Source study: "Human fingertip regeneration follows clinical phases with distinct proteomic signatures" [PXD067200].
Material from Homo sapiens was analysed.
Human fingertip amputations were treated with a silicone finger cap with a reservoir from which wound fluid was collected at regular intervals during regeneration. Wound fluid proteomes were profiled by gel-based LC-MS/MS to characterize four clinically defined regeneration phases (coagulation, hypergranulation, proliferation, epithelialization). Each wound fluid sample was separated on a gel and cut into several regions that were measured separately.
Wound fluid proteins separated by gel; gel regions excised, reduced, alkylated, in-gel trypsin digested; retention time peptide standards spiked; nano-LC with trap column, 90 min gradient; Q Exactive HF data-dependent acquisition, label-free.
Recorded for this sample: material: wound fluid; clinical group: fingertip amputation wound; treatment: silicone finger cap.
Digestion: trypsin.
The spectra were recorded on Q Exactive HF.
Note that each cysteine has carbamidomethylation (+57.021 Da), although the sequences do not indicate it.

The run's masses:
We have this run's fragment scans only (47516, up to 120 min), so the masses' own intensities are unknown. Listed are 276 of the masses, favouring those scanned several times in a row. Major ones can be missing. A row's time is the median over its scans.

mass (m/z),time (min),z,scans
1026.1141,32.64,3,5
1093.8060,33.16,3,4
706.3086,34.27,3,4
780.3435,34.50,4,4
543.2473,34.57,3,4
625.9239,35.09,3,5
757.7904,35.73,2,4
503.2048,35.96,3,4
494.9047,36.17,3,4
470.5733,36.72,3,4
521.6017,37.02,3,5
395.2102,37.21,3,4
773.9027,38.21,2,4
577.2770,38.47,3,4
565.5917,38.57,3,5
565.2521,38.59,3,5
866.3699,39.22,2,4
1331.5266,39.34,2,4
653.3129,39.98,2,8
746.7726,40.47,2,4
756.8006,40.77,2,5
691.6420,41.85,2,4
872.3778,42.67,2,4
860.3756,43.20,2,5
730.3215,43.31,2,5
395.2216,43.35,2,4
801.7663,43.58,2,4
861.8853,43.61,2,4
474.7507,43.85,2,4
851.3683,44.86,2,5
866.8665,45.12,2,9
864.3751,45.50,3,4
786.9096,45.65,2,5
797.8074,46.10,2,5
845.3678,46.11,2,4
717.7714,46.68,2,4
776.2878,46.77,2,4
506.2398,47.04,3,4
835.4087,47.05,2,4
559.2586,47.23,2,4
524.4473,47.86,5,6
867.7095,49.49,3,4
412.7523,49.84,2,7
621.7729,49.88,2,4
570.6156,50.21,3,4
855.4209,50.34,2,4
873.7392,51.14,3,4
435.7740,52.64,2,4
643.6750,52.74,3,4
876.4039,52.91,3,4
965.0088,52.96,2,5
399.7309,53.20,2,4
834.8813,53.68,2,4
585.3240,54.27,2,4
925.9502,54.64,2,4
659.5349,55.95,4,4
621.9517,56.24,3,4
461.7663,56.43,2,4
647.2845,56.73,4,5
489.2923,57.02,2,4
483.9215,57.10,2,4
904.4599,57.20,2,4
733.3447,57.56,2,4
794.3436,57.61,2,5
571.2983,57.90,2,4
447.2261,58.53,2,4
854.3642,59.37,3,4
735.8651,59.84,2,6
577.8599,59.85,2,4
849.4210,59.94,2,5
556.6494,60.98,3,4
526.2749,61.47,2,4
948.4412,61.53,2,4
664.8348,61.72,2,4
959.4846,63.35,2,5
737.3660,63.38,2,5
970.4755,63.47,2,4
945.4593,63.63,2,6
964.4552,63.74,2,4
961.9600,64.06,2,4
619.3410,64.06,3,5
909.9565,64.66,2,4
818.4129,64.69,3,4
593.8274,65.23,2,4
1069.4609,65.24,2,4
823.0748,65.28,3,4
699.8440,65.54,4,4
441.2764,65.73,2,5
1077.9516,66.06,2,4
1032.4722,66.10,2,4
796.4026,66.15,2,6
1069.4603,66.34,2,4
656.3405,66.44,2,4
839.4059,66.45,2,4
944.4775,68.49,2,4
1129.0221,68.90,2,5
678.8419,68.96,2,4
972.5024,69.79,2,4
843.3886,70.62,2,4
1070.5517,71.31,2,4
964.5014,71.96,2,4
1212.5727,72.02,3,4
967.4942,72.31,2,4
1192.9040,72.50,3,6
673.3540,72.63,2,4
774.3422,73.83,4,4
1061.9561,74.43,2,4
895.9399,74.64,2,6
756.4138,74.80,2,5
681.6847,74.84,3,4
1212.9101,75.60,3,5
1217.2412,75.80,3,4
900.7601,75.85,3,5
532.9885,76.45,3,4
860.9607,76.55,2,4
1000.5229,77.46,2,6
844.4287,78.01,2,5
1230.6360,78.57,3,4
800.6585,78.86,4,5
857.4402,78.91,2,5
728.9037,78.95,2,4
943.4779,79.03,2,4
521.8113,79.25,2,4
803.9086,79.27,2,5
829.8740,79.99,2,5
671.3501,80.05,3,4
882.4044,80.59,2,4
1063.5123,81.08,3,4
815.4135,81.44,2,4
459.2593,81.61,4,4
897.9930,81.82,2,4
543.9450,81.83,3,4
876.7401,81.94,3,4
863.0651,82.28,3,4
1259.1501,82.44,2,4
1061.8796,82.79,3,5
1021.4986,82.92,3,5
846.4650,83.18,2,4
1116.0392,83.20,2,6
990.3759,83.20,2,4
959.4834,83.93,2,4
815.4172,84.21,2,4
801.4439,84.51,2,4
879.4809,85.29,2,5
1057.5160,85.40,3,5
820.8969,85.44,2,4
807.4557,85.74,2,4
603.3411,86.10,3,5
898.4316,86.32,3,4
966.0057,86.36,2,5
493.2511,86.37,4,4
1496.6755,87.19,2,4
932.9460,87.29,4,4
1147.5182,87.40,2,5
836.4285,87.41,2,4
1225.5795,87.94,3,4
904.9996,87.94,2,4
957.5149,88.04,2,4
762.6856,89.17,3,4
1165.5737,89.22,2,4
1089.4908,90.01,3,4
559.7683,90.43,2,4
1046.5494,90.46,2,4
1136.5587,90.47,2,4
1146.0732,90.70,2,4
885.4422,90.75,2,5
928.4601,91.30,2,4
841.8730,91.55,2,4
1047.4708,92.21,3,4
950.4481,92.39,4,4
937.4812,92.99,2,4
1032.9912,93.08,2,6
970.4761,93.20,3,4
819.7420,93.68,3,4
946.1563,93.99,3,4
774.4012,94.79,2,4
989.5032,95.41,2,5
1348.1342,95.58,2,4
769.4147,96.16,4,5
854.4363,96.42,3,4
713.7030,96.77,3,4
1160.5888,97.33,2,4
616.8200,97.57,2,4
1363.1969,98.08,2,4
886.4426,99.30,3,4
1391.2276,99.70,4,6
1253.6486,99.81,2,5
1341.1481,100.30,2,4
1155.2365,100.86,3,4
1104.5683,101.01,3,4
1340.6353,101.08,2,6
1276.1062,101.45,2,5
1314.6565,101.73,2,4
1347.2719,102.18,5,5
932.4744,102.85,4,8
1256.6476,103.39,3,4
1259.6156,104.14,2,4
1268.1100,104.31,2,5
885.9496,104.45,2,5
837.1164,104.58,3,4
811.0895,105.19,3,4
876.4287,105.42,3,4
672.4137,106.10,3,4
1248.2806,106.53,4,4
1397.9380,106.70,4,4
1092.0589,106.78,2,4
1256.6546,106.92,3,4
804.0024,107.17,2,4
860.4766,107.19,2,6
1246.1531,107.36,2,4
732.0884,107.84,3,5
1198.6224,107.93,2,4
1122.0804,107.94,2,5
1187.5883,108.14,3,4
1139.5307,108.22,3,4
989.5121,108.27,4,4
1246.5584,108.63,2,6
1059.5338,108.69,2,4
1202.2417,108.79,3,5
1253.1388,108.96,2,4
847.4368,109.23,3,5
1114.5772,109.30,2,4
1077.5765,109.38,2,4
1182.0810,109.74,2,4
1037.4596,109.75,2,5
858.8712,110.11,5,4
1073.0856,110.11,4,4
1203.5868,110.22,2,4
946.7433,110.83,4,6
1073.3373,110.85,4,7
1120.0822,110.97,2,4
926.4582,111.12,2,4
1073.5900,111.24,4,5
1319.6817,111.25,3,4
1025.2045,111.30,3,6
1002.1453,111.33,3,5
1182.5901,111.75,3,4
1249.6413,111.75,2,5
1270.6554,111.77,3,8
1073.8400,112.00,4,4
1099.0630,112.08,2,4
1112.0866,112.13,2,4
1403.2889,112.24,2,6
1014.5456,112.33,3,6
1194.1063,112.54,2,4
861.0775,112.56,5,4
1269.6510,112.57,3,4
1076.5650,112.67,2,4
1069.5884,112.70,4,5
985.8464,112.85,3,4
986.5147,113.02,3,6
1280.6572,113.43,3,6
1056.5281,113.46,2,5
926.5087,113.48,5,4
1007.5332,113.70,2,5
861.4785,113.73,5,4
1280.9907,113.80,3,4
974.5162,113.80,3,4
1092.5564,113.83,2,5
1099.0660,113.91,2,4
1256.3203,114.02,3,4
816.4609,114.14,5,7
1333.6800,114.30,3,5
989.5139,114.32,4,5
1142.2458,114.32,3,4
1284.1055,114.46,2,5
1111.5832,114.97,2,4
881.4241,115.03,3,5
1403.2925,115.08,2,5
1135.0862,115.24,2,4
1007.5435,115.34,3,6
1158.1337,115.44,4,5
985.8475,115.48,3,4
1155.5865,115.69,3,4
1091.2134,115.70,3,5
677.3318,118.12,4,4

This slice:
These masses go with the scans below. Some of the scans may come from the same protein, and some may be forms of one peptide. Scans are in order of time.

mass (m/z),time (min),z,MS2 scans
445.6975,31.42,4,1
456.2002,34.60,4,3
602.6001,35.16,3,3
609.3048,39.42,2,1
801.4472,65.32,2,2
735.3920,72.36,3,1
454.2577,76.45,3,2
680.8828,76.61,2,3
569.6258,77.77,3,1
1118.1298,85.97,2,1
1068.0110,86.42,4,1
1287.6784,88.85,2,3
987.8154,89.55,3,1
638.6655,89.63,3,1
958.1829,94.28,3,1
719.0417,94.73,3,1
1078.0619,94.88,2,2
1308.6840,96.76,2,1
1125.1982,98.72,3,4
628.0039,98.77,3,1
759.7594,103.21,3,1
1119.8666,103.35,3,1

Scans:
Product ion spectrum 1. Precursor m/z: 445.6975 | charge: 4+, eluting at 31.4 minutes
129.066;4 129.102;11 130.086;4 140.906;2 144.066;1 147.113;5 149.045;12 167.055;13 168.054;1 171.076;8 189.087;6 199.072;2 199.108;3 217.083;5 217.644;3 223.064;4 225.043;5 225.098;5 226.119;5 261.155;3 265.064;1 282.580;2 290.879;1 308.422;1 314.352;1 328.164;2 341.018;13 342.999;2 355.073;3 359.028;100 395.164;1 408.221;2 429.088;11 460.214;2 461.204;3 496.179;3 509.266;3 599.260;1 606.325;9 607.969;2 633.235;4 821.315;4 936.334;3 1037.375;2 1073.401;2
Peak labels: y1 147.113, y2 261.155, y3 408.221, y4 509.266, y5 606.325, b2 217.083, b9 1037.375, y1-H2O 129.102, y1-NH3 130.086, b2-H2O 199.072, a2 189.087
Peptide candidates:
1) TDTSHHDQDHPTFNK - probable, 90%

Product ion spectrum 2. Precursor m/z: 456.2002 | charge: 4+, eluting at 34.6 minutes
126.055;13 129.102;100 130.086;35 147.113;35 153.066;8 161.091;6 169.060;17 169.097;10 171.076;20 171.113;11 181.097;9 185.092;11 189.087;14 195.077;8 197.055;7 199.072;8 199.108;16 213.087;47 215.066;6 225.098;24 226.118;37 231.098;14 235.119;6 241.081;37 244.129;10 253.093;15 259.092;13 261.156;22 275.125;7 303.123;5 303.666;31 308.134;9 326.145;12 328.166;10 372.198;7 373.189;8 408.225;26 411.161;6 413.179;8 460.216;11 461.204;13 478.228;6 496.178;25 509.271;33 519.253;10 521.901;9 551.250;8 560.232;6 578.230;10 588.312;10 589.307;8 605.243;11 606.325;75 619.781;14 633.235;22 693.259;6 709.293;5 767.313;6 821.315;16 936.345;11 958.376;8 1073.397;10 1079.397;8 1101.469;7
Against scan 1, this peptide measures about 42.01 Da heavier. Recurring here: that scan's y1, y2, y3, y4 and y5. Moved by the same mass: scan 1's b2 to 259.092, b9 to 1079.397.
Peak labels: y1 147.113, y2 261.156, y3 408.225, y4 509.271, y5 606.325, y5²⁺ 303.666, y6²⁺ 372.198, y9²⁺ 551.250, y10²⁺ 619.781, y13³⁺ 521.901, b2 259.092, b9 1079.397, y1-H2O 129.102, y1-NH3 130.086, y2-NH3 244.129, y5-H2O 588.312, b2-H2O 241.081, a2 231.098, internal TSH-H2O 308.134, internal TSH 326.145, internal PTFN 460.216, internal HDQD 496.178
Peptide candidates:
1) (+42.01)-TDTSHHDQDHPTFNK - probable, 85%

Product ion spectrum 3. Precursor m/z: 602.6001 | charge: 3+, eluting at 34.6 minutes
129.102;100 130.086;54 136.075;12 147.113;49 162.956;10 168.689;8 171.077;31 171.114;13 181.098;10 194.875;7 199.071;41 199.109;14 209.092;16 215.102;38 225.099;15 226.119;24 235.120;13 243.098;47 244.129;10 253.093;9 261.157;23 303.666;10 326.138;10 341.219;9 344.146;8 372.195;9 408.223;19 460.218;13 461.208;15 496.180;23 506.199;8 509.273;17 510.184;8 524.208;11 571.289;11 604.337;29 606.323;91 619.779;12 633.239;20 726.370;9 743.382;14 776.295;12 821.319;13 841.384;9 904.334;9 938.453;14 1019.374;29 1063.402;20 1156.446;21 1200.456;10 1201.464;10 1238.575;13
Against scan 1, the neutral mass is about 26.02 Da heavier. Shared peaks include scan 1's y1, y2, y3, y4 and y5. Shifted by that mass: that scan's b2 to 243.098, b9 to 1063.402.
Peak labels: y1 147.113, y2 261.157, y3 408.223, y4 509.273, y5 606.323, y5²⁺ 303.666, y6 743.382, y6²⁺ 372.195, y10²⁺ 619.779, b2 243.098, b3 344.146, b9 1063.402, b10 1200.456, y1-H2O 129.102, y1-NH3 130.086, y2-NH3 244.129, y7-NH3 841.384, b3-H2O 326.138, a2 215.102, internal PT-CO 171.114, internal PT-H2O 181.098, internal PT 199.109, internal SH 225.099, internal HP 235.120, internal HD 253.093, internal PTFN 460.218, internal HDQD 496.180, b10 13C 1201.464
Peptide candidates:
1) (+26.02)-TDTSHHDQDHPTFNK - probable, 90%

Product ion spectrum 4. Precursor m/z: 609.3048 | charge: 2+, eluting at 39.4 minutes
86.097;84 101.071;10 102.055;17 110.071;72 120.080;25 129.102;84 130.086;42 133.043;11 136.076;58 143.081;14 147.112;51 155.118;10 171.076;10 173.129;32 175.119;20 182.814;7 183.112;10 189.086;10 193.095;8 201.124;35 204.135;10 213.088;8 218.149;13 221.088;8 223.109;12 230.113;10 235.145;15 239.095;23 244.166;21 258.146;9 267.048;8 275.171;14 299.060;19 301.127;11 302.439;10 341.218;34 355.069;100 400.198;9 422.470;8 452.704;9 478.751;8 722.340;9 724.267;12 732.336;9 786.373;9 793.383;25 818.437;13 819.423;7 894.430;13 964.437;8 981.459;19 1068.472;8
Peak labels: none made
Peptide candidates: unknown

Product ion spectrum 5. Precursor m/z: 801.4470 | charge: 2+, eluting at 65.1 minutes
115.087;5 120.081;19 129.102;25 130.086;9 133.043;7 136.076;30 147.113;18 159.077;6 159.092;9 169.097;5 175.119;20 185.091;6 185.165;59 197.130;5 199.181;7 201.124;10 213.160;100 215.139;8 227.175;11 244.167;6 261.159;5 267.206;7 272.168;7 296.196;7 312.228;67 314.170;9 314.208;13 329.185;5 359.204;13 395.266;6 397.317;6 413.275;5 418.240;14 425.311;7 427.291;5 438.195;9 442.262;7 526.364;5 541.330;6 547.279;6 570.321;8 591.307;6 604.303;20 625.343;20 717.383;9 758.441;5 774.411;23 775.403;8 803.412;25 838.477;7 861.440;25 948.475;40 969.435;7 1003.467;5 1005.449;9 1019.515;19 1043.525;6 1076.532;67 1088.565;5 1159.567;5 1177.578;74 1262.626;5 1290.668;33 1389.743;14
Peak labels: y1 175.119, y2 272.168, y8 1019.515, y9 1076.532, y10 1177.578, y11 1290.668, y12 1389.743, b2 213.160, b3 312.228, b4 425.311, b5 526.364, y10-H2O 1159.567, a2 185.165, a4 397.317, internal TG 159.077, internal LT-H2O 197.130, internal LT 215.139, internal VLT-H2O 296.196, internal VLT 314.208, internal IVLT 427.291, Imm-Y 136.076, Imm-W 159.092
Peptide candidates:
1) VIVLTGWMPYLGPR - uncertain, 55%
2) VILVTGWMPYLGPR - outside chance, 15%

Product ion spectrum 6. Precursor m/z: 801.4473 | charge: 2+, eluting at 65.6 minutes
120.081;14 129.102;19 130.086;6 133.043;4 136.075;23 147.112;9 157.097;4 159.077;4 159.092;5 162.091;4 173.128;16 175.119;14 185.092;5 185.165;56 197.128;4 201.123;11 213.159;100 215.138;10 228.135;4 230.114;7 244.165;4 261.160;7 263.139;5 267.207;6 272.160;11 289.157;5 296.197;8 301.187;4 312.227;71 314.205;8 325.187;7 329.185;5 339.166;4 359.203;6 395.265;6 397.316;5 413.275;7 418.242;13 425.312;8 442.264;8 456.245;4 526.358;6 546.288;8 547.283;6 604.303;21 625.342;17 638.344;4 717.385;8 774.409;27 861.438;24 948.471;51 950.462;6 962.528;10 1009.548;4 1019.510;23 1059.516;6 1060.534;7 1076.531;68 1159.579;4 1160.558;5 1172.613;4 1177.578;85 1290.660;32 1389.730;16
Peak labels: y1 175.119, y8 1019.510, y9 1076.531, y10 1177.578, y11 1290.660, y12 1389.730, b2 213.159, b3 312.227, b4 425.312, b5 526.358, y10-NH3 1160.558, a2 185.165, a4 397.316, internal TG 159.077, internal LT-H2O 197.128, internal LT 215.138, internal LTG 272.160, internal VLT-H2O 296.197, internal VLT 314.205, Imm-Y 136.075, Imm-W 159.092
Peptide candidates:
1) VIVLTGWMPYLGPR - uncertain, 55%
2) VILVTGWMPYLGPR - outside chance, 15%

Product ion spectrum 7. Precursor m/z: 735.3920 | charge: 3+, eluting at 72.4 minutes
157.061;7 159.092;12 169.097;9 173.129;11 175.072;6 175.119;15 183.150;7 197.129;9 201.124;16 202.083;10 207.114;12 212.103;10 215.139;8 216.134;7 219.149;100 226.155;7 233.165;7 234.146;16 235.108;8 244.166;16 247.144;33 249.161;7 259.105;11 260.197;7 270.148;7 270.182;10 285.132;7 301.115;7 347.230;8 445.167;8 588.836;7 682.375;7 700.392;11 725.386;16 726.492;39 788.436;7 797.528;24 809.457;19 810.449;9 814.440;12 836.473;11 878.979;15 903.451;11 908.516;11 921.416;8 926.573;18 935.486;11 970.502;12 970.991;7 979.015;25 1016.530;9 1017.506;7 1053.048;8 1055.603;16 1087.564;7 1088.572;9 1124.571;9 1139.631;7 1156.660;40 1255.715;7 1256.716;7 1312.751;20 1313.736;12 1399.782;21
Peak labels: none made
Peptide candidates: not identified

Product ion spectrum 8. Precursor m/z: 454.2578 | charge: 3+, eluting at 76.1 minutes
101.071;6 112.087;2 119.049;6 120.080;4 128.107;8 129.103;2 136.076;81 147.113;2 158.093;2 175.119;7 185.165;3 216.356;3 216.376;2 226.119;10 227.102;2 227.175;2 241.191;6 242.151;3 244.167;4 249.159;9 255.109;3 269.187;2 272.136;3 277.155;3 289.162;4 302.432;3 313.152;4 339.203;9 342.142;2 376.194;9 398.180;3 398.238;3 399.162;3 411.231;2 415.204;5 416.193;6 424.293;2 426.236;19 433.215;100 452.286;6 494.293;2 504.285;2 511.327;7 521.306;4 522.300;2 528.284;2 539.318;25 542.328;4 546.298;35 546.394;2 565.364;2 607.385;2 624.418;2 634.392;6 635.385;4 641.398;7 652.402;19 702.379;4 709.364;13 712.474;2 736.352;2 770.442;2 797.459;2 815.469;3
Peak labels: y1 175.119, y2 289.162, y3 376.194, y4 433.215, y5 546.298, y6 709.364, b3 313.152, b4 426.236, b5 539.318, b6 652.402, b7 815.469, y1-NH3 158.093, y2-NH3 272.136, y4-H2O 415.204, y4-NH3 416.193, y5-H2O 528.284, b5-H2O 521.306, b6-H2O 634.392, b7-H2O 797.459, a4 398.238, a5 511.327, internal PQ 226.119, internal LL 227.175, internal QL 242.151, internal IY-CO 249.159, internal IY 277.155, internal PQL 339.203, internal PQLL 452.286, Imm-Q 101.071, Imm-R-NH3 112.087, Imm-Y 136.076
Peptide candidates:
1) SPQLLIYLGSNR - secure, 99%

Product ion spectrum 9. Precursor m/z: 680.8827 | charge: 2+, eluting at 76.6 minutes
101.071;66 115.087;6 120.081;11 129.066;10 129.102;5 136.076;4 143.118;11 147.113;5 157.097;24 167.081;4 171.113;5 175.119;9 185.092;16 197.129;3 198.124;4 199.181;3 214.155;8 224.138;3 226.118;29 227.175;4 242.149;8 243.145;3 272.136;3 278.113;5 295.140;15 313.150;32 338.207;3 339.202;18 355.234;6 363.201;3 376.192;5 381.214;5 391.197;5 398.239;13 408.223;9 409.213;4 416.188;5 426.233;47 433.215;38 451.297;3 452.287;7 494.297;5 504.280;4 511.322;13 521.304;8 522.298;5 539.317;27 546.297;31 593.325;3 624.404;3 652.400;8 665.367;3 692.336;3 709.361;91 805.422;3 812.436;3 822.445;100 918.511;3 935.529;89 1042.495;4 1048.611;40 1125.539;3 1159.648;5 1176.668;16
The same neutral mass as scan 8, in a different charge state and at about the same time. The peaks in common include that scan's b4, b5, b6, y1, y3, y4, y5 and y6.
Peak labels: y1 175.119, y3 376.192, y4 433.215, y5 546.297, y6 709.361, y7 822.445, y8 935.529, y9 1048.611, y10 1176.668, b2 185.092, b3 313.150, b4 426.233, b5 539.317, b6 652.400, y2-NH3 272.136, y4-NH3 416.188, y6-NH3 692.336, y7-NH3 805.422, y8-NH3 918.511, y10-NH3 1159.648, b2-H2O 167.081, b3-H2O 295.140, b4-H2O 408.223, b5-H2O 521.304, a2 157.097, a4 398.239, a5 511.322, a6 624.404, internal LG-CO 143.118, internal LG 171.113, internal PQ-CO 198.124, internal LL-CO 199.181, internal QL-CO 214.155, internal PQ 226.118, internal LL 227.175, internal QL 242.149, internal PQL 339.202, internal QLL 355.234, internal PQLL 452.287, Imm-Q 101.071, Imm-Y 136.076
Peptide candidates:
1) SPQLLIYLGSNR - secure, 99%

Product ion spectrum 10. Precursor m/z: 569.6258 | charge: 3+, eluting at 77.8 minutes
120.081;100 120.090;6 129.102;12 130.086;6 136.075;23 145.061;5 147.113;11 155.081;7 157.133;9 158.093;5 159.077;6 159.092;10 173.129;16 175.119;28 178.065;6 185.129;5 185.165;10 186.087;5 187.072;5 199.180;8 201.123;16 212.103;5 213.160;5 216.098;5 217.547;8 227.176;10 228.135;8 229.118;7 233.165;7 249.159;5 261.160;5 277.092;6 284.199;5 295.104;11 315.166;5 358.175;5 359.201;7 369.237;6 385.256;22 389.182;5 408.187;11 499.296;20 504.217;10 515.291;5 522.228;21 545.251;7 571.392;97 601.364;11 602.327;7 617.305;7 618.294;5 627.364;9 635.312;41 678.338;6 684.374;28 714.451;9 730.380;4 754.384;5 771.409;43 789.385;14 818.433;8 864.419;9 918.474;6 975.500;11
Peak labels: y1 175.119, y3 385.256, y4 499.296, y5 627.364, y6 684.374, y7 771.409, y8 918.474, y9 975.500, b2 295.104, b3 408.187, b4 522.228, b5 635.312, b7 789.385, y1-NH3 158.093, y7-NH3 754.384, b2-H2O 277.092, b4-H2O 504.217, b5-H2O 617.305, b5-NH3 618.294, b6-NH3²⁺ 358.175, internal SG 145.061, internal PG 155.081, internal GQ 186.087, internal NP 212.103, internal IN 228.135, internal PGFS 389.182, Imm-F 120.081
Peptide candidates:
1) (+42.01)-DHINLPGFSGQNPLR - probable, 85%

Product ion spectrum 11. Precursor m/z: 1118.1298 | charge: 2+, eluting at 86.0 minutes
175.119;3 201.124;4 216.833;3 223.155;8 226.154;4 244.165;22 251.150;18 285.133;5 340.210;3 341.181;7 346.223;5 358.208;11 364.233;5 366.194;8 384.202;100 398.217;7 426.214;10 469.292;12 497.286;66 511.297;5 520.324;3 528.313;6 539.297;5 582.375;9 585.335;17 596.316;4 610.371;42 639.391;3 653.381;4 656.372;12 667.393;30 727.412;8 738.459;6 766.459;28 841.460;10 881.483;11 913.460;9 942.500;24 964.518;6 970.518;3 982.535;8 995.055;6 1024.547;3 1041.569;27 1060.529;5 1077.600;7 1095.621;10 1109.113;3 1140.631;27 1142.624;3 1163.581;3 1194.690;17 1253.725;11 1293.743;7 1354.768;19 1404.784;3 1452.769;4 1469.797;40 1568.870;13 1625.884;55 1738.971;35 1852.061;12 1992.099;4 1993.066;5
Peak labels: y2 244.165, y3 358.208, y5 528.313, y6 585.335, y7 656.372, y8 727.412, y9 841.460, y10 942.500, y11 1041.569, y12 1140.631, y13 1253.725, y14 1354.768, y15 1469.797, y16 1568.870, y17 1625.884, y18 1738.971, y19 1852.061, y20²⁺ 995.055, b3 384.202, b4 497.286, b5 610.371, b6 667.393, b7 766.459, b8 881.483, b9 982.535, b10 1095.621, b11 1194.690, b12 1293.743, b20 1992.099, y2-H2O 226.154, y3-NH3 341.181, y11-NH3 1024.547, y15-NH3 1452.769, b3-H2O 366.194, b9-H2O 964.518, b10-H2O 1077.600, a4 469.292, a5 582.375, p-H2O²⁺ 1109.113, internal VT 201.124, internal HL-CO 223.155, internal HL 251.150, internal FH 285.133, internal HLL 364.233, internal FHL 398.217
Peptide candidates:
1) VFHLLGVDTLVVTNAAGGLNPK - secure, 99%

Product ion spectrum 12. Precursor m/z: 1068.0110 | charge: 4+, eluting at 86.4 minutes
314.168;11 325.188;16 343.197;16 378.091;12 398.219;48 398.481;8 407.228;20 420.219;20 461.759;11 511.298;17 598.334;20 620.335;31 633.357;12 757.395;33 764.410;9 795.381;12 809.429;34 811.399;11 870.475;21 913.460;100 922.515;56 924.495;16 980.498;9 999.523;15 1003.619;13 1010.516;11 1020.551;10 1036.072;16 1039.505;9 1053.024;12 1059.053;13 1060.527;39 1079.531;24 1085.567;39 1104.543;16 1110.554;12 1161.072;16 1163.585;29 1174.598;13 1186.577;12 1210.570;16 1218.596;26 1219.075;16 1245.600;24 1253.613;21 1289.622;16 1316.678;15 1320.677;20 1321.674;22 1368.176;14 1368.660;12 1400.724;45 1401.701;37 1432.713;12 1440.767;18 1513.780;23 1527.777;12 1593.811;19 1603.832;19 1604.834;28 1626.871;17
Peak labels: y4 420.219, y6 620.335, y7 757.395, y8 870.475, y9 999.523, y13 1400.724, y14 1513.780, y15 1626.871, y23²⁺ 1253.613, y26²⁺ 1368.176, b3 398.219, b4 511.298, b5 598.334, b7 809.429, b8 922.515, b8²⁺ 461.759, b9 1085.567, b10 1245.600, internal PNI 325.188, internal TQL 343.197, internal CCG 378.091
Peptide candidates:
1) IHFISPNIYCCGAGTAADTDM(+15.99)TTQLISSNLELHSLSTGR as its M+1 isotope - uncertain, 45%
2) IHFISPNIYCCGAGTAADTDM(+15.99)TTQ(+0.98)LISSNLELHSLSTGR - outside chance, 30%
3) IHFISPNIYCCGAGTAADTDM(+15.99)TTQLISSN(+0.98)LELHSLSTGR - outside chance, 10%

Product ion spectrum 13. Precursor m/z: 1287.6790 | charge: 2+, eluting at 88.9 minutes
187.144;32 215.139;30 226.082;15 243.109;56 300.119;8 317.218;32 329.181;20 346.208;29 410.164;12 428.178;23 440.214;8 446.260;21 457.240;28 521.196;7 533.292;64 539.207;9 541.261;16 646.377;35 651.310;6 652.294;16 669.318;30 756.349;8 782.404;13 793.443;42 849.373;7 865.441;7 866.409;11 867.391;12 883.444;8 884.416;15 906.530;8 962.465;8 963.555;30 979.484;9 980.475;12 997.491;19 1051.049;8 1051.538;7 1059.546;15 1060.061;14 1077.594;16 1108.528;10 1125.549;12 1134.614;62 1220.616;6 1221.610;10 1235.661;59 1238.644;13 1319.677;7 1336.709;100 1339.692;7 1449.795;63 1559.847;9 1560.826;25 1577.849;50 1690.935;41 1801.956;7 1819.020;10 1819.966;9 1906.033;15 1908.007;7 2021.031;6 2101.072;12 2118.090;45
Peak labels: y3 317.218, y4 446.260, y5 533.292, y6 646.377, y7 793.443, y8 906.530, y9 963.555, y10 1077.594, y11 1134.614, y12 1235.661, y13 1336.709, y14 1449.795, y15 1577.849, y16 1690.935, y18 1906.033, y19 2021.031, y20 2118.090, y20²⁺ 1059.546, b2 215.139, b3 329.181, b4 457.240, b6 669.318, b7 756.349, b8 884.416, b9 997.491, b10 1125.549, b11 1238.644, b12 1339.692, y13-NH3 1319.677, y15-H2O 1559.847, y15-NH3 1560.826, y17-NH3 1801.956, y20-NH3 2101.072, y20-NH3²⁺ 1051.049, b4-NH3 440.214, b6-H2O 651.310, b6-NH3 652.294, b8-H2O 866.409, b8-NH3 867.391, b9-H2O 979.484, b9-NH3 980.475, b10-NH3 1108.528, b11-H2O 1220.616, b11-NH3 1221.610, a2 187.144, internal NQ 243.109, internal PDS 300.119, internal QPDS 428.178, internal PDSQL 541.261
Peptide candidates:
1) TLNQPDSQLQLTTGNGLFLSEGLK - secure, 99%

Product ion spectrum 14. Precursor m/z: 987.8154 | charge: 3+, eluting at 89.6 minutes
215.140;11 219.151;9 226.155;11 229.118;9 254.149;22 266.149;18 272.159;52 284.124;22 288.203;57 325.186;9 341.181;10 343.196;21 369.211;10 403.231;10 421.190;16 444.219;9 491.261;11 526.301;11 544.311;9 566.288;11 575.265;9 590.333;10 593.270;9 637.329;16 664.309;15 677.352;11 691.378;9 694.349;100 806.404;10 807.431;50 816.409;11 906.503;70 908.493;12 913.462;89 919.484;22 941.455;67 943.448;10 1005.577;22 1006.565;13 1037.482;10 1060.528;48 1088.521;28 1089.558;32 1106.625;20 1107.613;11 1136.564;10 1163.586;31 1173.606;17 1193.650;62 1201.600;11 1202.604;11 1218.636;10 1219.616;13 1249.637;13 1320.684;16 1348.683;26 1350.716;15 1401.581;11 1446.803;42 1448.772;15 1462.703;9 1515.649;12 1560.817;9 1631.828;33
Peak labels: y2 288.203, y3 403.231, y4 566.288, y5 637.329, y6 694.349, y7 807.431, y8 906.503, y9 1005.577, y10 1106.625, y11 1193.650, y14 1446.803, y15 1560.817, b3 421.190, b5 593.270, b6 664.309, b12 1401.581, b13 1515.649, b5-H2O 575.265, internal PGV 254.149, internal PGVS 341.181
Peptide candidates:
1) (+43.01)-FVMTAASCFQSQNPGVSTVVLGAYDLR - favoured, 80%

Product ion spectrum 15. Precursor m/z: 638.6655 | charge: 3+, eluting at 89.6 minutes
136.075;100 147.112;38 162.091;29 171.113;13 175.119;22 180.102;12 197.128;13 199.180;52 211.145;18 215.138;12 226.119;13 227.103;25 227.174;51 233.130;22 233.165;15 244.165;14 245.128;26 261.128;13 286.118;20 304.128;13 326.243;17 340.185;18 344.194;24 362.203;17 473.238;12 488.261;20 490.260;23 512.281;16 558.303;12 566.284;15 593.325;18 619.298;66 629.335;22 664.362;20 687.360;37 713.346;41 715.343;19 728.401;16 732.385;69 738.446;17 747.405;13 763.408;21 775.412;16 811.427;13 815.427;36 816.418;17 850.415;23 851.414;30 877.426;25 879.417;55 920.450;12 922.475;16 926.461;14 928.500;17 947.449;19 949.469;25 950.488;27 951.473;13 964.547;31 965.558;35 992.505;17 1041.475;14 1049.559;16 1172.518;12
Peak labels: y1 147.112, y3 362.203, y4 490.260, y5 619.298, y6 732.385, y7 879.417, y8 992.505, b2 304.128, b6 775.412, b7 922.475, y3-H2O 344.194, y4-NH3 473.238, y7-CH4SO 815.427, y8-CH4SO 928.500, b2-H2O 286.118, a1 162.091
Peptide candidates:
1) (+42.01)-FNKPFVFLM(+15.99)IEQNTK - favoured, 75%

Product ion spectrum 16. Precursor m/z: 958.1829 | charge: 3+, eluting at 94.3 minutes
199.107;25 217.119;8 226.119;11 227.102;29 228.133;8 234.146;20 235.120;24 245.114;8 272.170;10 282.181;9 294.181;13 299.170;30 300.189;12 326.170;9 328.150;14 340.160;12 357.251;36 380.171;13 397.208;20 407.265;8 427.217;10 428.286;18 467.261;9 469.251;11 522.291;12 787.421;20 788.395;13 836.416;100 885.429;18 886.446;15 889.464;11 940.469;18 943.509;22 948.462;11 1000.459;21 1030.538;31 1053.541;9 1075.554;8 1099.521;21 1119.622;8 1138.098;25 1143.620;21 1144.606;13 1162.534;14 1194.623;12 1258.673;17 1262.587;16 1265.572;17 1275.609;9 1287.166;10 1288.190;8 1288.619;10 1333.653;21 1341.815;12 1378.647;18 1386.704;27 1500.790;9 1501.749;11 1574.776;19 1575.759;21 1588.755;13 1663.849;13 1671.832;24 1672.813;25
Peak labels: none made
Peptide candidates: no peptide assigned

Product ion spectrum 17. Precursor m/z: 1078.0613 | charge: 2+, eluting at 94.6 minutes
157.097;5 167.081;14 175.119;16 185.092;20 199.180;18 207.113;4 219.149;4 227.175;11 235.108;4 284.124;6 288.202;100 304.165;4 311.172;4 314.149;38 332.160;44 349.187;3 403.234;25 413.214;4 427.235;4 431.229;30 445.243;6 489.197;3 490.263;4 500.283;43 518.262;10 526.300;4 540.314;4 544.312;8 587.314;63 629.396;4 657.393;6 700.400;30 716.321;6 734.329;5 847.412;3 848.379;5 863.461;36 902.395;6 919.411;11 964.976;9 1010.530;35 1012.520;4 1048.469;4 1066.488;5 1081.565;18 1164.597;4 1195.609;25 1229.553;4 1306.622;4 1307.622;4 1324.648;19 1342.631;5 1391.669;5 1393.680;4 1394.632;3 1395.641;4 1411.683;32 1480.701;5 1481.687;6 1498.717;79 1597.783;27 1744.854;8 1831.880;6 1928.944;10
Peak labels: y1 175.119, y2 288.202, y3 403.234, y4 500.283, y5 587.314, y6 700.400, y7 863.461, y8 1010.530, y9 1081.565, y10 1195.609, y11 1324.648, y12 1411.683, y13 1498.717, y14 1597.783, y15 1744.854, y16 1831.880, y17 1928.944, y17²⁺ 964.976, b2 227.175, b6 657.393, y11-NH3 1307.622, y12-H2O 1393.680, y13-H2O 1480.701, y13-NH3 1481.687, b5-H2O 540.314, a2 199.180, internal PS-CO 157.097, internal PS-H2O 167.081, internal PS 185.092, internal SF-CO 207.113, internal SF 235.108, internal PSF-H2O 314.149, internal PSF 332.160, internal PSFV 431.229, internal LPSF 445.243, internal PSFVS 518.262
Peptide candidates:
1) LLPSFVSSENAFYLSPDIR - secure, 99%

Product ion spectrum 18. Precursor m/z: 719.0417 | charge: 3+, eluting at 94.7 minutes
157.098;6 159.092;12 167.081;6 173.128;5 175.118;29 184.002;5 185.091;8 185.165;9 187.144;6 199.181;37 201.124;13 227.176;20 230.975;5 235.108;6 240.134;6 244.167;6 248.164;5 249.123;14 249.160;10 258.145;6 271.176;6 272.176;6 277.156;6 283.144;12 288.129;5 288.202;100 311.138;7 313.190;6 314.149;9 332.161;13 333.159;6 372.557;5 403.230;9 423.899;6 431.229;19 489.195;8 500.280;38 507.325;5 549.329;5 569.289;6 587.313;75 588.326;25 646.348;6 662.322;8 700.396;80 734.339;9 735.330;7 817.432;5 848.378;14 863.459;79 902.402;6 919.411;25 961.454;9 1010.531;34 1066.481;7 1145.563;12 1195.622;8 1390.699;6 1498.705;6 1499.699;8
Same neutral mass as scan 17, at another charge and at about the same time. Shared peaks include that scan's y3, y4, y5, y6, y7, y8, y10 and y13.
Peak labels: y1 175.118, y2 288.202, y3 403.230, y4 500.280, y5 587.313, y6 700.396, y7 863.459, y8 1010.531, y10 1195.622, y13 1498.705, b2 227.176, b11 1145.563, y2-NH3 271.176, a2 199.181, internal PS-CO 157.098, internal PS-H2O 167.081, internal LS-CO 173.128, internal PS 185.091, internal LS 201.124, internal SF 235.108, internal YL-CO 249.160, internal YL 277.156, internal FY-CO 283.144, internal FY 311.138, internal PSF-H2O 314.149, internal PSF 332.161, internal PSFV 431.229, y13 13C 1499.699
Peptide candidates:
1) LLPSFVSSENAFYLSPDIR - secure, 99%

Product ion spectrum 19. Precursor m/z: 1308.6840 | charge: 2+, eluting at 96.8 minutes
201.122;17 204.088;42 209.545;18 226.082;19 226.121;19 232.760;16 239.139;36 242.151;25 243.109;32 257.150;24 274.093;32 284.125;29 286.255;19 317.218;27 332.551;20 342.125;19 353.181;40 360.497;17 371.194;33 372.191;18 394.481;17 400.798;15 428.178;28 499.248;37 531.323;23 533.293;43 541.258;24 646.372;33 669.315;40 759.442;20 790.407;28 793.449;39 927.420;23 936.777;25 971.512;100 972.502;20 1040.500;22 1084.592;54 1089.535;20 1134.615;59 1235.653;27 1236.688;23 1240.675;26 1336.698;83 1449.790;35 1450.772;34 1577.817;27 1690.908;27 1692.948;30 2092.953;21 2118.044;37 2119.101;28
Relative to scan 13, this peptide measures about 42.01 Da heavier. The peaks in common include that scan's y5, y6, y7, y11, y12, y13, y14 and y16. Shifted by that mass: scan 13's b2 to 257.150, b3 to 371.194, b4 to 499.248.
Peak labels: y3 317.218, y5 533.293, y6 646.372, y7 793.449, y11 1134.615, y12 1235.653, y13 1336.698, y14 1449.790, y16 1690.908, b2 257.150, b3 371.194, b4 499.248, b2-H2O 239.139, b3-H2O 353.181, internal QPDS 428.178, internal PDSQL 541.258, internal PDSQLQ 669.315
Peptide candidates:
1) (+42.01)-TLNQPDSQLQLTTGNGLFLSEGLK - probable, 90%

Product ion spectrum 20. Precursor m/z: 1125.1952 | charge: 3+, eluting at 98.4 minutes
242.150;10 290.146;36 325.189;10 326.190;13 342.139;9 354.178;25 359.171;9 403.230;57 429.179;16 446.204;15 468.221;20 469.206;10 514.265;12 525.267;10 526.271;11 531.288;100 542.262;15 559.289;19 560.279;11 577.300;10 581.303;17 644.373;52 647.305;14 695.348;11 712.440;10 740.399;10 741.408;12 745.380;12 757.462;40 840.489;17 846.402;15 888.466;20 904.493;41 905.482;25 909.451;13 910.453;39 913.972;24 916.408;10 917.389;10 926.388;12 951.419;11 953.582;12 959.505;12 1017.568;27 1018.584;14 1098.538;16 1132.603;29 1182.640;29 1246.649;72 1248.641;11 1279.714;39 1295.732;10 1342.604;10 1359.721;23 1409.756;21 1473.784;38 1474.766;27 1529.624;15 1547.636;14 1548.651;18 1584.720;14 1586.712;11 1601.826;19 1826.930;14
Peak labels: y2 290.146, y3 403.230, y4 531.288, y5 644.373, y6 757.462, y7 904.493, y8 1017.568, y9 1132.603, y10 1246.649, y11 1359.721, y12 1473.784, y13 1601.826, y15 1826.930, y15²⁺ 913.972, b5 577.300, b14 1547.636, y4-NH3 514.265, y7-CH4SO 840.489, y8-CH4SO 953.582, y10-CH4SO 1182.640, y11-CH4SO 1295.732, b3-H2O 359.171, b4-H2O 446.204, b5-H2O 559.289, b5-NH3 560.279, b6-NH3 647.305, b9-H2O 951.419, b14-H2O 1529.624, internal LQ 242.150, internal PQQ 354.178, internal PQQN 468.221, internal DPQQ 469.206, internal PQQNL 581.303, internal PQQNLN 695.348, b14 13C 1548.651
Peptide candidates:
1) QTFSISSMSENGYDPQQNLNDLM(+15.99)LLQLDR - secure, 99%

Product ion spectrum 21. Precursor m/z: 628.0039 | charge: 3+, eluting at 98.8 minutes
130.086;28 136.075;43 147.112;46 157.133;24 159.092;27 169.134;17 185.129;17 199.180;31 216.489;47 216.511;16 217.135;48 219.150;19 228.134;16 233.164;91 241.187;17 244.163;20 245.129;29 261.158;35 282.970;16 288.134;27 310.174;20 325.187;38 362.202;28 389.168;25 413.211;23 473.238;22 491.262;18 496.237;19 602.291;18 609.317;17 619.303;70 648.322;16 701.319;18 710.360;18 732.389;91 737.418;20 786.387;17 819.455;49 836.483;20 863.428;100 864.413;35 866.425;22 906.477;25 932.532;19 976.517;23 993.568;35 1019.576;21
Peak labels: y1 147.112, y3 362.202, y5 619.303, y6 732.389, y7 863.428, y8 976.517, b2 288.134, b7 906.477, b8 1019.576, y1-NH3 130.086, y4-NH3 473.238, internal PFVF 491.262
Peptide candidates:
1) (+26.02)-FNKPFVFLMIEQNTK - probable, 85%

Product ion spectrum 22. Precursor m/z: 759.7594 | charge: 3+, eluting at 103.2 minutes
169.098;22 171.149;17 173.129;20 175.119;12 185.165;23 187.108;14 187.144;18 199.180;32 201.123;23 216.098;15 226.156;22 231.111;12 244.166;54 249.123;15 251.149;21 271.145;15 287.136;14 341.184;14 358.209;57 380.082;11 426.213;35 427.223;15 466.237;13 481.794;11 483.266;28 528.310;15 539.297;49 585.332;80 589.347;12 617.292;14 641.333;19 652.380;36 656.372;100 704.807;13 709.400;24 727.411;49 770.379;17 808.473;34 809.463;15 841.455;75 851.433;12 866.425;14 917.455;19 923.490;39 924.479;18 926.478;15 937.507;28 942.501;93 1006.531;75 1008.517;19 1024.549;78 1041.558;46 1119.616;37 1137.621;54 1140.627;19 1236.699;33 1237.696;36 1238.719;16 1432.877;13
Against scan 11, the neutral mass is about 42.01 Da heavier. Shared peaks include scan 11's y5, y6, y7, y8, y9, y10, y11 and y12. Moved by the same mass: that scan's b3 to 426.213, b4 to 539.297, b5 to 652.380, b6 to 709.400, b7 to 808.473.
Peak labels: y2 244.166, y3 358.209, y5 528.310, y6 585.332, y7 656.372, y8 727.411, y9 841.455, y10 942.501, y11 1041.558, y12 1140.627, b3 426.213, b4 539.297, b5 652.380, b6 709.400, b7 808.473, b8 923.490, b9 1024.549, b10 1137.621, b11 1236.699, y2-H2O 226.156, y3-NH3 341.184, y10-H2O 924.479, b2-H2O 271.145, b9-H2O 1006.531, b10-H2O 1119.616, internal VT-CO 173.129, internal VT 201.123, internal TN 216.098, internal HL 251.149, internal TNA 287.136, b11 13C 1237.696
Peptide candidates:
1) (+42.01)-VFHLLGVDTLVVTNAAGGLNPK - favoured, 75%

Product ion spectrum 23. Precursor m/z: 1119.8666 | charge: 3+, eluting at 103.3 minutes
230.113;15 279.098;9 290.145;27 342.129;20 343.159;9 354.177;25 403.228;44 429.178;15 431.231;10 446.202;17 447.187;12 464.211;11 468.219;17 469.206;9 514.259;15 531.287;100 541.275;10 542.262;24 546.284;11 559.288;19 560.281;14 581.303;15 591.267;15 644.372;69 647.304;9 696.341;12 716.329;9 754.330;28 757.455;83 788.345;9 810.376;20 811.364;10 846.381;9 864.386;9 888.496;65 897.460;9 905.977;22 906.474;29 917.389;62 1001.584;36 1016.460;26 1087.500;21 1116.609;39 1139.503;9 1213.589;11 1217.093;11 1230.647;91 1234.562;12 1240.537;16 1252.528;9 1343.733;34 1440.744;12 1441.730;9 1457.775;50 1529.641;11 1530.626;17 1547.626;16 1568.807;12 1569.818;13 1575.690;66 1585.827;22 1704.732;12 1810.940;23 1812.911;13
Compared with scan 20, this peptide measures about 15.99 Da lighter. The peaks in common include that scan's b14, y2, y3, y4, y5 and y6. Shifted by that mass: that scan's y7 to 888.496, y8 to 1001.584, y9 to 1116.609, y10 to 1230.647, y11 to 1343.733.
Peak labels: y2 290.145, y3 403.228, y4 531.287, y5 644.372, y6 757.455, y7 888.496, y8 1001.584, y9 1116.609, y10 1230.647, y11 1343.733, y12 1457.775, y13 1585.827, y15 1810.940, y15²⁺ 905.977, b2 230.113, b4 464.211, b14 1547.626, y4-NH3 514.259, y12-NH3 1440.744, y13-NH3 1568.807, y15-NH3²⁺ 897.460, b4-H2O 446.202, b4-NH3 447.187, b5-H2O 559.288, b6-NH3 647.304, b8-H2O 864.386, internal YD 279.098, internal LND 343.159, internal PQQ 354.177, internal PQQN 468.219, internal DPQQ 469.206, internal PQQNL 581.303, y15²⁺ 13C 906.474, y13-NH3 13C 1569.818
Peptide candidates:
1) QTFSISSMSENGYDPQQNLNDLMLLQLDR - secure, 99%

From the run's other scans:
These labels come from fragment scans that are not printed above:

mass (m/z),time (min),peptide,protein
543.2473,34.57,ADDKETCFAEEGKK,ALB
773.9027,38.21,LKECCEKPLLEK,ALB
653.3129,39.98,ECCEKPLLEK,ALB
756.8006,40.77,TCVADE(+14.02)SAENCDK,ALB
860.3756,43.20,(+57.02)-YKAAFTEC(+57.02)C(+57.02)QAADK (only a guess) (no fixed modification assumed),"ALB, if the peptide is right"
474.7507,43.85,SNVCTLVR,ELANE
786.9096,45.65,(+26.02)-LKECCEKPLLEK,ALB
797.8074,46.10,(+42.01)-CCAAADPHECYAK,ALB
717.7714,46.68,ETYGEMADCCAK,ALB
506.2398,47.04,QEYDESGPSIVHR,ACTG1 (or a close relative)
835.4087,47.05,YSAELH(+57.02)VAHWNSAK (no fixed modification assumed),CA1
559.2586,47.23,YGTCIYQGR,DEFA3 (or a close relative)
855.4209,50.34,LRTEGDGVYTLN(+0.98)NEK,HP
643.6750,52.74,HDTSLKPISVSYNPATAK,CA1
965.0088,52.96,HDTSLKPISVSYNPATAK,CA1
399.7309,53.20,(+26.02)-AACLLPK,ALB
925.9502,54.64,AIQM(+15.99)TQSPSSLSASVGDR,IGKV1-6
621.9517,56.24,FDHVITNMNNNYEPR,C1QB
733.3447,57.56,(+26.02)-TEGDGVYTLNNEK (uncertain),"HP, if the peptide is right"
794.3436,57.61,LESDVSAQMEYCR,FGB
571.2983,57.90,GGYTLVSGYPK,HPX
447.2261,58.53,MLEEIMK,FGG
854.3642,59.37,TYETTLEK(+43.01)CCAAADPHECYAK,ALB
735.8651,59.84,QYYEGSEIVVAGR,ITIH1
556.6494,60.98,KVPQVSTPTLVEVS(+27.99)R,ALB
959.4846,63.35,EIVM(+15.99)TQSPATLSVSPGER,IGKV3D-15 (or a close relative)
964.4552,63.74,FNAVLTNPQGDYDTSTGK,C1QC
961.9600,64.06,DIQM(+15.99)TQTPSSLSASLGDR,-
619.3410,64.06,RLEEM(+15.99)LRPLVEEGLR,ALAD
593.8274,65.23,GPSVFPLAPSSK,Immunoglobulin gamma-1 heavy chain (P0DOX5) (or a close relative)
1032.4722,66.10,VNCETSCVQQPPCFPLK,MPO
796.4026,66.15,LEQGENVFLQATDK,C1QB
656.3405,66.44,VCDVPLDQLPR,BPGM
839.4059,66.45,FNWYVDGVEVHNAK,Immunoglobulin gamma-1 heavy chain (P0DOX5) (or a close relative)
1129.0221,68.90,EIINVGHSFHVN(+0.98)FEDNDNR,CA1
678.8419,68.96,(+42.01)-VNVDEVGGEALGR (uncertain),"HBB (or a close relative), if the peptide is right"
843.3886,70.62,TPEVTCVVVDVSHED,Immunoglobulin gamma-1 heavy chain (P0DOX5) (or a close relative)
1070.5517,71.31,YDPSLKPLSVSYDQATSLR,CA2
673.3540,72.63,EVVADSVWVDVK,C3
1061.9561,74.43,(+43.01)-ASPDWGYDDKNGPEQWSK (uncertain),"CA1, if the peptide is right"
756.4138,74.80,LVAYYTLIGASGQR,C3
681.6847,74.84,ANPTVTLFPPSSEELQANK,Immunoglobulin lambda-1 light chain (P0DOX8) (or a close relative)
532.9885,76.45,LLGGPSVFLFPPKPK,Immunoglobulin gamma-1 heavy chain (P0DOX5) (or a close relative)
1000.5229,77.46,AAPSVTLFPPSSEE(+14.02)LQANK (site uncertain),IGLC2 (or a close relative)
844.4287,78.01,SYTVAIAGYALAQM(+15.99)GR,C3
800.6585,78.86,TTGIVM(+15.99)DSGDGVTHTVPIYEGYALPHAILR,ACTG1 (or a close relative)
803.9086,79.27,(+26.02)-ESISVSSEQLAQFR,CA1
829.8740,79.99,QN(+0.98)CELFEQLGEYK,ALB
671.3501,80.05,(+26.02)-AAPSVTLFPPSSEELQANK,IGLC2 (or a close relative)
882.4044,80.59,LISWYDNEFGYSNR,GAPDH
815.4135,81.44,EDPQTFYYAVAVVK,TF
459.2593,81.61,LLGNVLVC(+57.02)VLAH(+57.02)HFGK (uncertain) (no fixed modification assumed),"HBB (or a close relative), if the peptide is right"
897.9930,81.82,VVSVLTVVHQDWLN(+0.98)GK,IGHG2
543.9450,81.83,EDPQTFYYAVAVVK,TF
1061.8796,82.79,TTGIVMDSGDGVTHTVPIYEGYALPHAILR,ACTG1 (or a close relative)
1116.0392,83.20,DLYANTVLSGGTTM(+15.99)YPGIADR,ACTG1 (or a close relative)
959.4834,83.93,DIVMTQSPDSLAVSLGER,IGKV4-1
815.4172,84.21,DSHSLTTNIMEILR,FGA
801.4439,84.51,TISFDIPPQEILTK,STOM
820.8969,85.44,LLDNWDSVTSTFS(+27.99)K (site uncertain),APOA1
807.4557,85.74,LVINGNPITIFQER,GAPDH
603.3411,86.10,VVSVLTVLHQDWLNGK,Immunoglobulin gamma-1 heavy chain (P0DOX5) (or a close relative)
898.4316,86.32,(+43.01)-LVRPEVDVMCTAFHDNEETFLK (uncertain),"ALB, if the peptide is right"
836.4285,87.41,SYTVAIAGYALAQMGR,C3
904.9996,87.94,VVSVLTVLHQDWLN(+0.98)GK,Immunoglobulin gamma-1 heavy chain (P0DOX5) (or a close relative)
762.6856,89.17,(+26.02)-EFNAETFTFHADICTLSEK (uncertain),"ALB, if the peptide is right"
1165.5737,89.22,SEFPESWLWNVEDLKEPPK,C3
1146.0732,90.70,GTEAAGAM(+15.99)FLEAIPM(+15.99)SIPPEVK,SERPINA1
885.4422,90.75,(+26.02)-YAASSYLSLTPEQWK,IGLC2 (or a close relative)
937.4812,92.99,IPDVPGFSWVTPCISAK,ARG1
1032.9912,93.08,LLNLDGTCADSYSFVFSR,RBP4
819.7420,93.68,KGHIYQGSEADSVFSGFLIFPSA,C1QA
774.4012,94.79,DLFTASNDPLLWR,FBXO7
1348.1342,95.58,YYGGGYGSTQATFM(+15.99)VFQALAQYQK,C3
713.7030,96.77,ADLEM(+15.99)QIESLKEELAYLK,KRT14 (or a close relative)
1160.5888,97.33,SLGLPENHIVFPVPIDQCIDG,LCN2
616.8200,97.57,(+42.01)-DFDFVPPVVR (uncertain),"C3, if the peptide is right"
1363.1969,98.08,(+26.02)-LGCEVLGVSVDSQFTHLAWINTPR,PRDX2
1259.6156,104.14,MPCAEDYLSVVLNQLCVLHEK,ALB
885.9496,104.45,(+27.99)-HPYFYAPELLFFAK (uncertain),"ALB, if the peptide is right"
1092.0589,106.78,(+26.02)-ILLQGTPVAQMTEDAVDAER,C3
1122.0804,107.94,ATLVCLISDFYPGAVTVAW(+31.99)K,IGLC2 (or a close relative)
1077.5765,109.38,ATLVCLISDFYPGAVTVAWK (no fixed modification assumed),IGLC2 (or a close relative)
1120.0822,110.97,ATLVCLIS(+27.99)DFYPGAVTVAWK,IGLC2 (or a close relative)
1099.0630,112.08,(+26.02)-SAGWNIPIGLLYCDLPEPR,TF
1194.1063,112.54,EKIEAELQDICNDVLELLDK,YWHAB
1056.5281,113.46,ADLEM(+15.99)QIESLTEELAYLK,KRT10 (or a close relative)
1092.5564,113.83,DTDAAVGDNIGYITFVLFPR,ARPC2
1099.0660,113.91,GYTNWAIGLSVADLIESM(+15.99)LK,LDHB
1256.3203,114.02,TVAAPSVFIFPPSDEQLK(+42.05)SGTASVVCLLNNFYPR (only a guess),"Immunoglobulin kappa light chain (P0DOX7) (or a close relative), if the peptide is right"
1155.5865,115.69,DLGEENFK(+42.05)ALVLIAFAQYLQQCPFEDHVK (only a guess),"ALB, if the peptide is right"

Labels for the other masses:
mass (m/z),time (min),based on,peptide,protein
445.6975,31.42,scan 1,TDTSHHDQDHPTFNK,SERPINA1
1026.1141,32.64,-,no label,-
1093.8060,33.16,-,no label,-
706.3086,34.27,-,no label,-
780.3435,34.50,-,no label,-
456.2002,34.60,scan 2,(+42.01)-TDTSHHDQDHPTFNK,SERPINA1
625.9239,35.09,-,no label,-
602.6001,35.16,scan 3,(+26.02)-TDTSHHDQDHPTFNK,SERPINA1
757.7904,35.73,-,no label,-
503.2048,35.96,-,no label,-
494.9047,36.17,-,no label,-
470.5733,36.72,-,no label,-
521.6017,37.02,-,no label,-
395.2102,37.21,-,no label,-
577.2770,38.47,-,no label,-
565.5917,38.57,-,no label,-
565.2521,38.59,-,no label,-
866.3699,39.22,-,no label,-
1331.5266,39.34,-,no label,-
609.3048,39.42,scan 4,no label,-
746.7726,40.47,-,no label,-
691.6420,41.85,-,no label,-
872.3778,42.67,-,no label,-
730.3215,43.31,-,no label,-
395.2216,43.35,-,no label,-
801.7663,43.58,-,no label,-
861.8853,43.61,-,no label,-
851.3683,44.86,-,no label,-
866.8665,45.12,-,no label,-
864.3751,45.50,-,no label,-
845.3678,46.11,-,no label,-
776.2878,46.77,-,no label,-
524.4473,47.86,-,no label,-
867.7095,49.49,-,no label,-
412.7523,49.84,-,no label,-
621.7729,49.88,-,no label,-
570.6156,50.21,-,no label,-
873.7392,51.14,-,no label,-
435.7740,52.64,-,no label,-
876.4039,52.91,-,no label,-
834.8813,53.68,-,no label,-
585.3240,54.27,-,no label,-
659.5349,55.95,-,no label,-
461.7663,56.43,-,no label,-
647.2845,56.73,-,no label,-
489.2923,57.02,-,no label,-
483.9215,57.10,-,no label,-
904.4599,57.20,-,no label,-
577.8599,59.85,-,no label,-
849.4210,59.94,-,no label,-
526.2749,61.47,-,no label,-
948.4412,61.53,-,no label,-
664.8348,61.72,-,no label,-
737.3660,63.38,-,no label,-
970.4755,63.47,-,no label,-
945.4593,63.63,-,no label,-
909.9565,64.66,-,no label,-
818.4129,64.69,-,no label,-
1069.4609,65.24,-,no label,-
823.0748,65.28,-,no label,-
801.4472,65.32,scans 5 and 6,VIVLTGWMPYLGPR (uncertain),-
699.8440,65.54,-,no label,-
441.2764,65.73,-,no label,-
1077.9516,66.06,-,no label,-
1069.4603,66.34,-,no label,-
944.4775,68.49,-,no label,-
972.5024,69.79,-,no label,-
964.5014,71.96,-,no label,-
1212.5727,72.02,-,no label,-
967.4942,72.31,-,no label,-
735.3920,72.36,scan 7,no label,-
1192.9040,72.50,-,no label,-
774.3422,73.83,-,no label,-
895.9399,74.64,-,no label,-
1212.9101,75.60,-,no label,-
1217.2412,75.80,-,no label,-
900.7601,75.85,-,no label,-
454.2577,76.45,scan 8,SPQLLIYLGSNR,IGKV2D-28
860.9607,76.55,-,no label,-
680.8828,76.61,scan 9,SPQLLIYLGSNR,IGKV2D-28
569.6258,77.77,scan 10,(+42.01)-DHINLPGFSGQNPLR,PNP
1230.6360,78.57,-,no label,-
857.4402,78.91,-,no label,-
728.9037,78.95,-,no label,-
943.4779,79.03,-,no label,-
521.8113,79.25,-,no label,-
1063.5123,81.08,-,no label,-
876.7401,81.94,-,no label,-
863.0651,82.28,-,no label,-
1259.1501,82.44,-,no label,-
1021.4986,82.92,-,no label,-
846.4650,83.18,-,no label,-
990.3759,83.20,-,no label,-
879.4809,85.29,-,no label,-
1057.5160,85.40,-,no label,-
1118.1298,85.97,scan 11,VFHLLGVDTLVVTNAAGGLNPK,PNP
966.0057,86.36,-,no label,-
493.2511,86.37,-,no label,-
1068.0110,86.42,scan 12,IHFISPNIYCCGAGTAADTDM(+15.99)TTQLISSNLELHSLSTGR as its M+1 isotope (modification uncertain),PSMB7
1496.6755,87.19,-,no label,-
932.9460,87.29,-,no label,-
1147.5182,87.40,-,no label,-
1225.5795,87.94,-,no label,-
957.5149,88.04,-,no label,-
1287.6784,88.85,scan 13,TLNQPDSQLQLTTGNGLFLSEGLK,SERPINA1
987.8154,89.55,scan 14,(+43.01)-FVMTAASCFQSQNPGVSTVVLGAYDLR (uncertain),"AZU1, if the peptide is right"
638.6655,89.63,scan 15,(+42.01)-FNKPFVFLM(+15.99)IEQNTK (uncertain),"SERPINA1, if the peptide is right"
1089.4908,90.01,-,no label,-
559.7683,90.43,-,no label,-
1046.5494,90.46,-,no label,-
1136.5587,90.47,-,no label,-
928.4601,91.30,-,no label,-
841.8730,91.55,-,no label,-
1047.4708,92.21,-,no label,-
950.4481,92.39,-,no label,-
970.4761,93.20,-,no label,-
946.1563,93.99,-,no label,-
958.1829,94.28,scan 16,no label,-
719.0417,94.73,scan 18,LLPSFVSSENAFYLSPDIR,COL6A3
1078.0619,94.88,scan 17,LLPSFVSSENAFYLSPDIR,COL6A3
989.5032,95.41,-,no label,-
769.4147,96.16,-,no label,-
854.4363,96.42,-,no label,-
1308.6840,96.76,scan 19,(+42.01)-TLNQPDSQLQLTTGNGLFLSEGLK,SERPINA1
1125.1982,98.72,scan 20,QTFSISSMSENGYDPQQNLNDLM(+15.99)LLQLDR,AZU1
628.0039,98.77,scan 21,(+26.02)-FNKPFVFLMIEQNTK,SERPINA1
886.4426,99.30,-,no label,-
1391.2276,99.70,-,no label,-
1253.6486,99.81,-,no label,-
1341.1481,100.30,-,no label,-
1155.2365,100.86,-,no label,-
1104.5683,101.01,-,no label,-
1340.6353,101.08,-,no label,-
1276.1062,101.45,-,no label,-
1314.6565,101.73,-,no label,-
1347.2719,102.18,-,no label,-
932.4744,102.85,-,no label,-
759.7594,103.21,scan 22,(+42.01)-VFHLLGVDTLVVTNAAGGLNPK (uncertain),"PNP, if the peptide is right"
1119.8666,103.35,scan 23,QTFSISSMSENGYDPQQNLNDLMLLQLDR,AZU1
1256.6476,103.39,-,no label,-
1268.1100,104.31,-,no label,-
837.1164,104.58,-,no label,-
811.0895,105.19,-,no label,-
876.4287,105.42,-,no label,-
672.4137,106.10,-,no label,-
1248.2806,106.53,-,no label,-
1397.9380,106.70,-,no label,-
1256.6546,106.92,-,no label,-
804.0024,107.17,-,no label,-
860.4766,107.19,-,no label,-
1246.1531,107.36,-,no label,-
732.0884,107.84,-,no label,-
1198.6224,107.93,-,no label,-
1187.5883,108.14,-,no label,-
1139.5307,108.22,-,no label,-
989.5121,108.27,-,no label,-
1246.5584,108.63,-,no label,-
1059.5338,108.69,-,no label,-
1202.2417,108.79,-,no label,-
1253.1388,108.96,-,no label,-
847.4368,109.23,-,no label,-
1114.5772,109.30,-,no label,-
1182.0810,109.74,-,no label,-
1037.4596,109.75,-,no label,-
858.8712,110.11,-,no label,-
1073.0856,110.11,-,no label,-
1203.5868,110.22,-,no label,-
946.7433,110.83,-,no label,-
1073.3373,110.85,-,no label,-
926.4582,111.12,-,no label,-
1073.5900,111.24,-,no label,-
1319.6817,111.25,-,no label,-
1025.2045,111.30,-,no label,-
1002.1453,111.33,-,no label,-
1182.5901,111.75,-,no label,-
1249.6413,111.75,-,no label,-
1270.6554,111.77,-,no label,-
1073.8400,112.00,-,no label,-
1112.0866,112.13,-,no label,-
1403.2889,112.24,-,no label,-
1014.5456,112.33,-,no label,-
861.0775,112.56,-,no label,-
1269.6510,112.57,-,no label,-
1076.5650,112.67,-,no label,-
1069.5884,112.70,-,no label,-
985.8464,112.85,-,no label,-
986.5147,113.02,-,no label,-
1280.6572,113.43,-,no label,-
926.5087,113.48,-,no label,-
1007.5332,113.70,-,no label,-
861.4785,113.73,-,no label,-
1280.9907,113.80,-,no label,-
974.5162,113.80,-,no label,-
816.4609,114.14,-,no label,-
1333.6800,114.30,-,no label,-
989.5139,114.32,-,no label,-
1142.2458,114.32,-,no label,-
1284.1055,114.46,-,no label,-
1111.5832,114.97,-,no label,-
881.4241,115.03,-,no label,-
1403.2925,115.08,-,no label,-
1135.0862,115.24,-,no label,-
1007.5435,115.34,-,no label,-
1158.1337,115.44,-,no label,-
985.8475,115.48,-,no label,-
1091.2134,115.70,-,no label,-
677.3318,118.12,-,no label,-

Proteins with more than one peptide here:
- Scans 1, 2, 3, 13, 19 and 21: 3 peptides of Alpha-1-antitrypsin (SERPINA1, P01009). These scans cover residues 35-49, 126-149 and 390-404 of its 418 residues. Scan 15 may belong here too.
- Scans 10 and 11: 2 peptides of Purine nucleoside phosphorylase (PNP, P00491). These scans cover residues 102-123 and 134-148 of its 289 residues. Scan 22 may belong here too.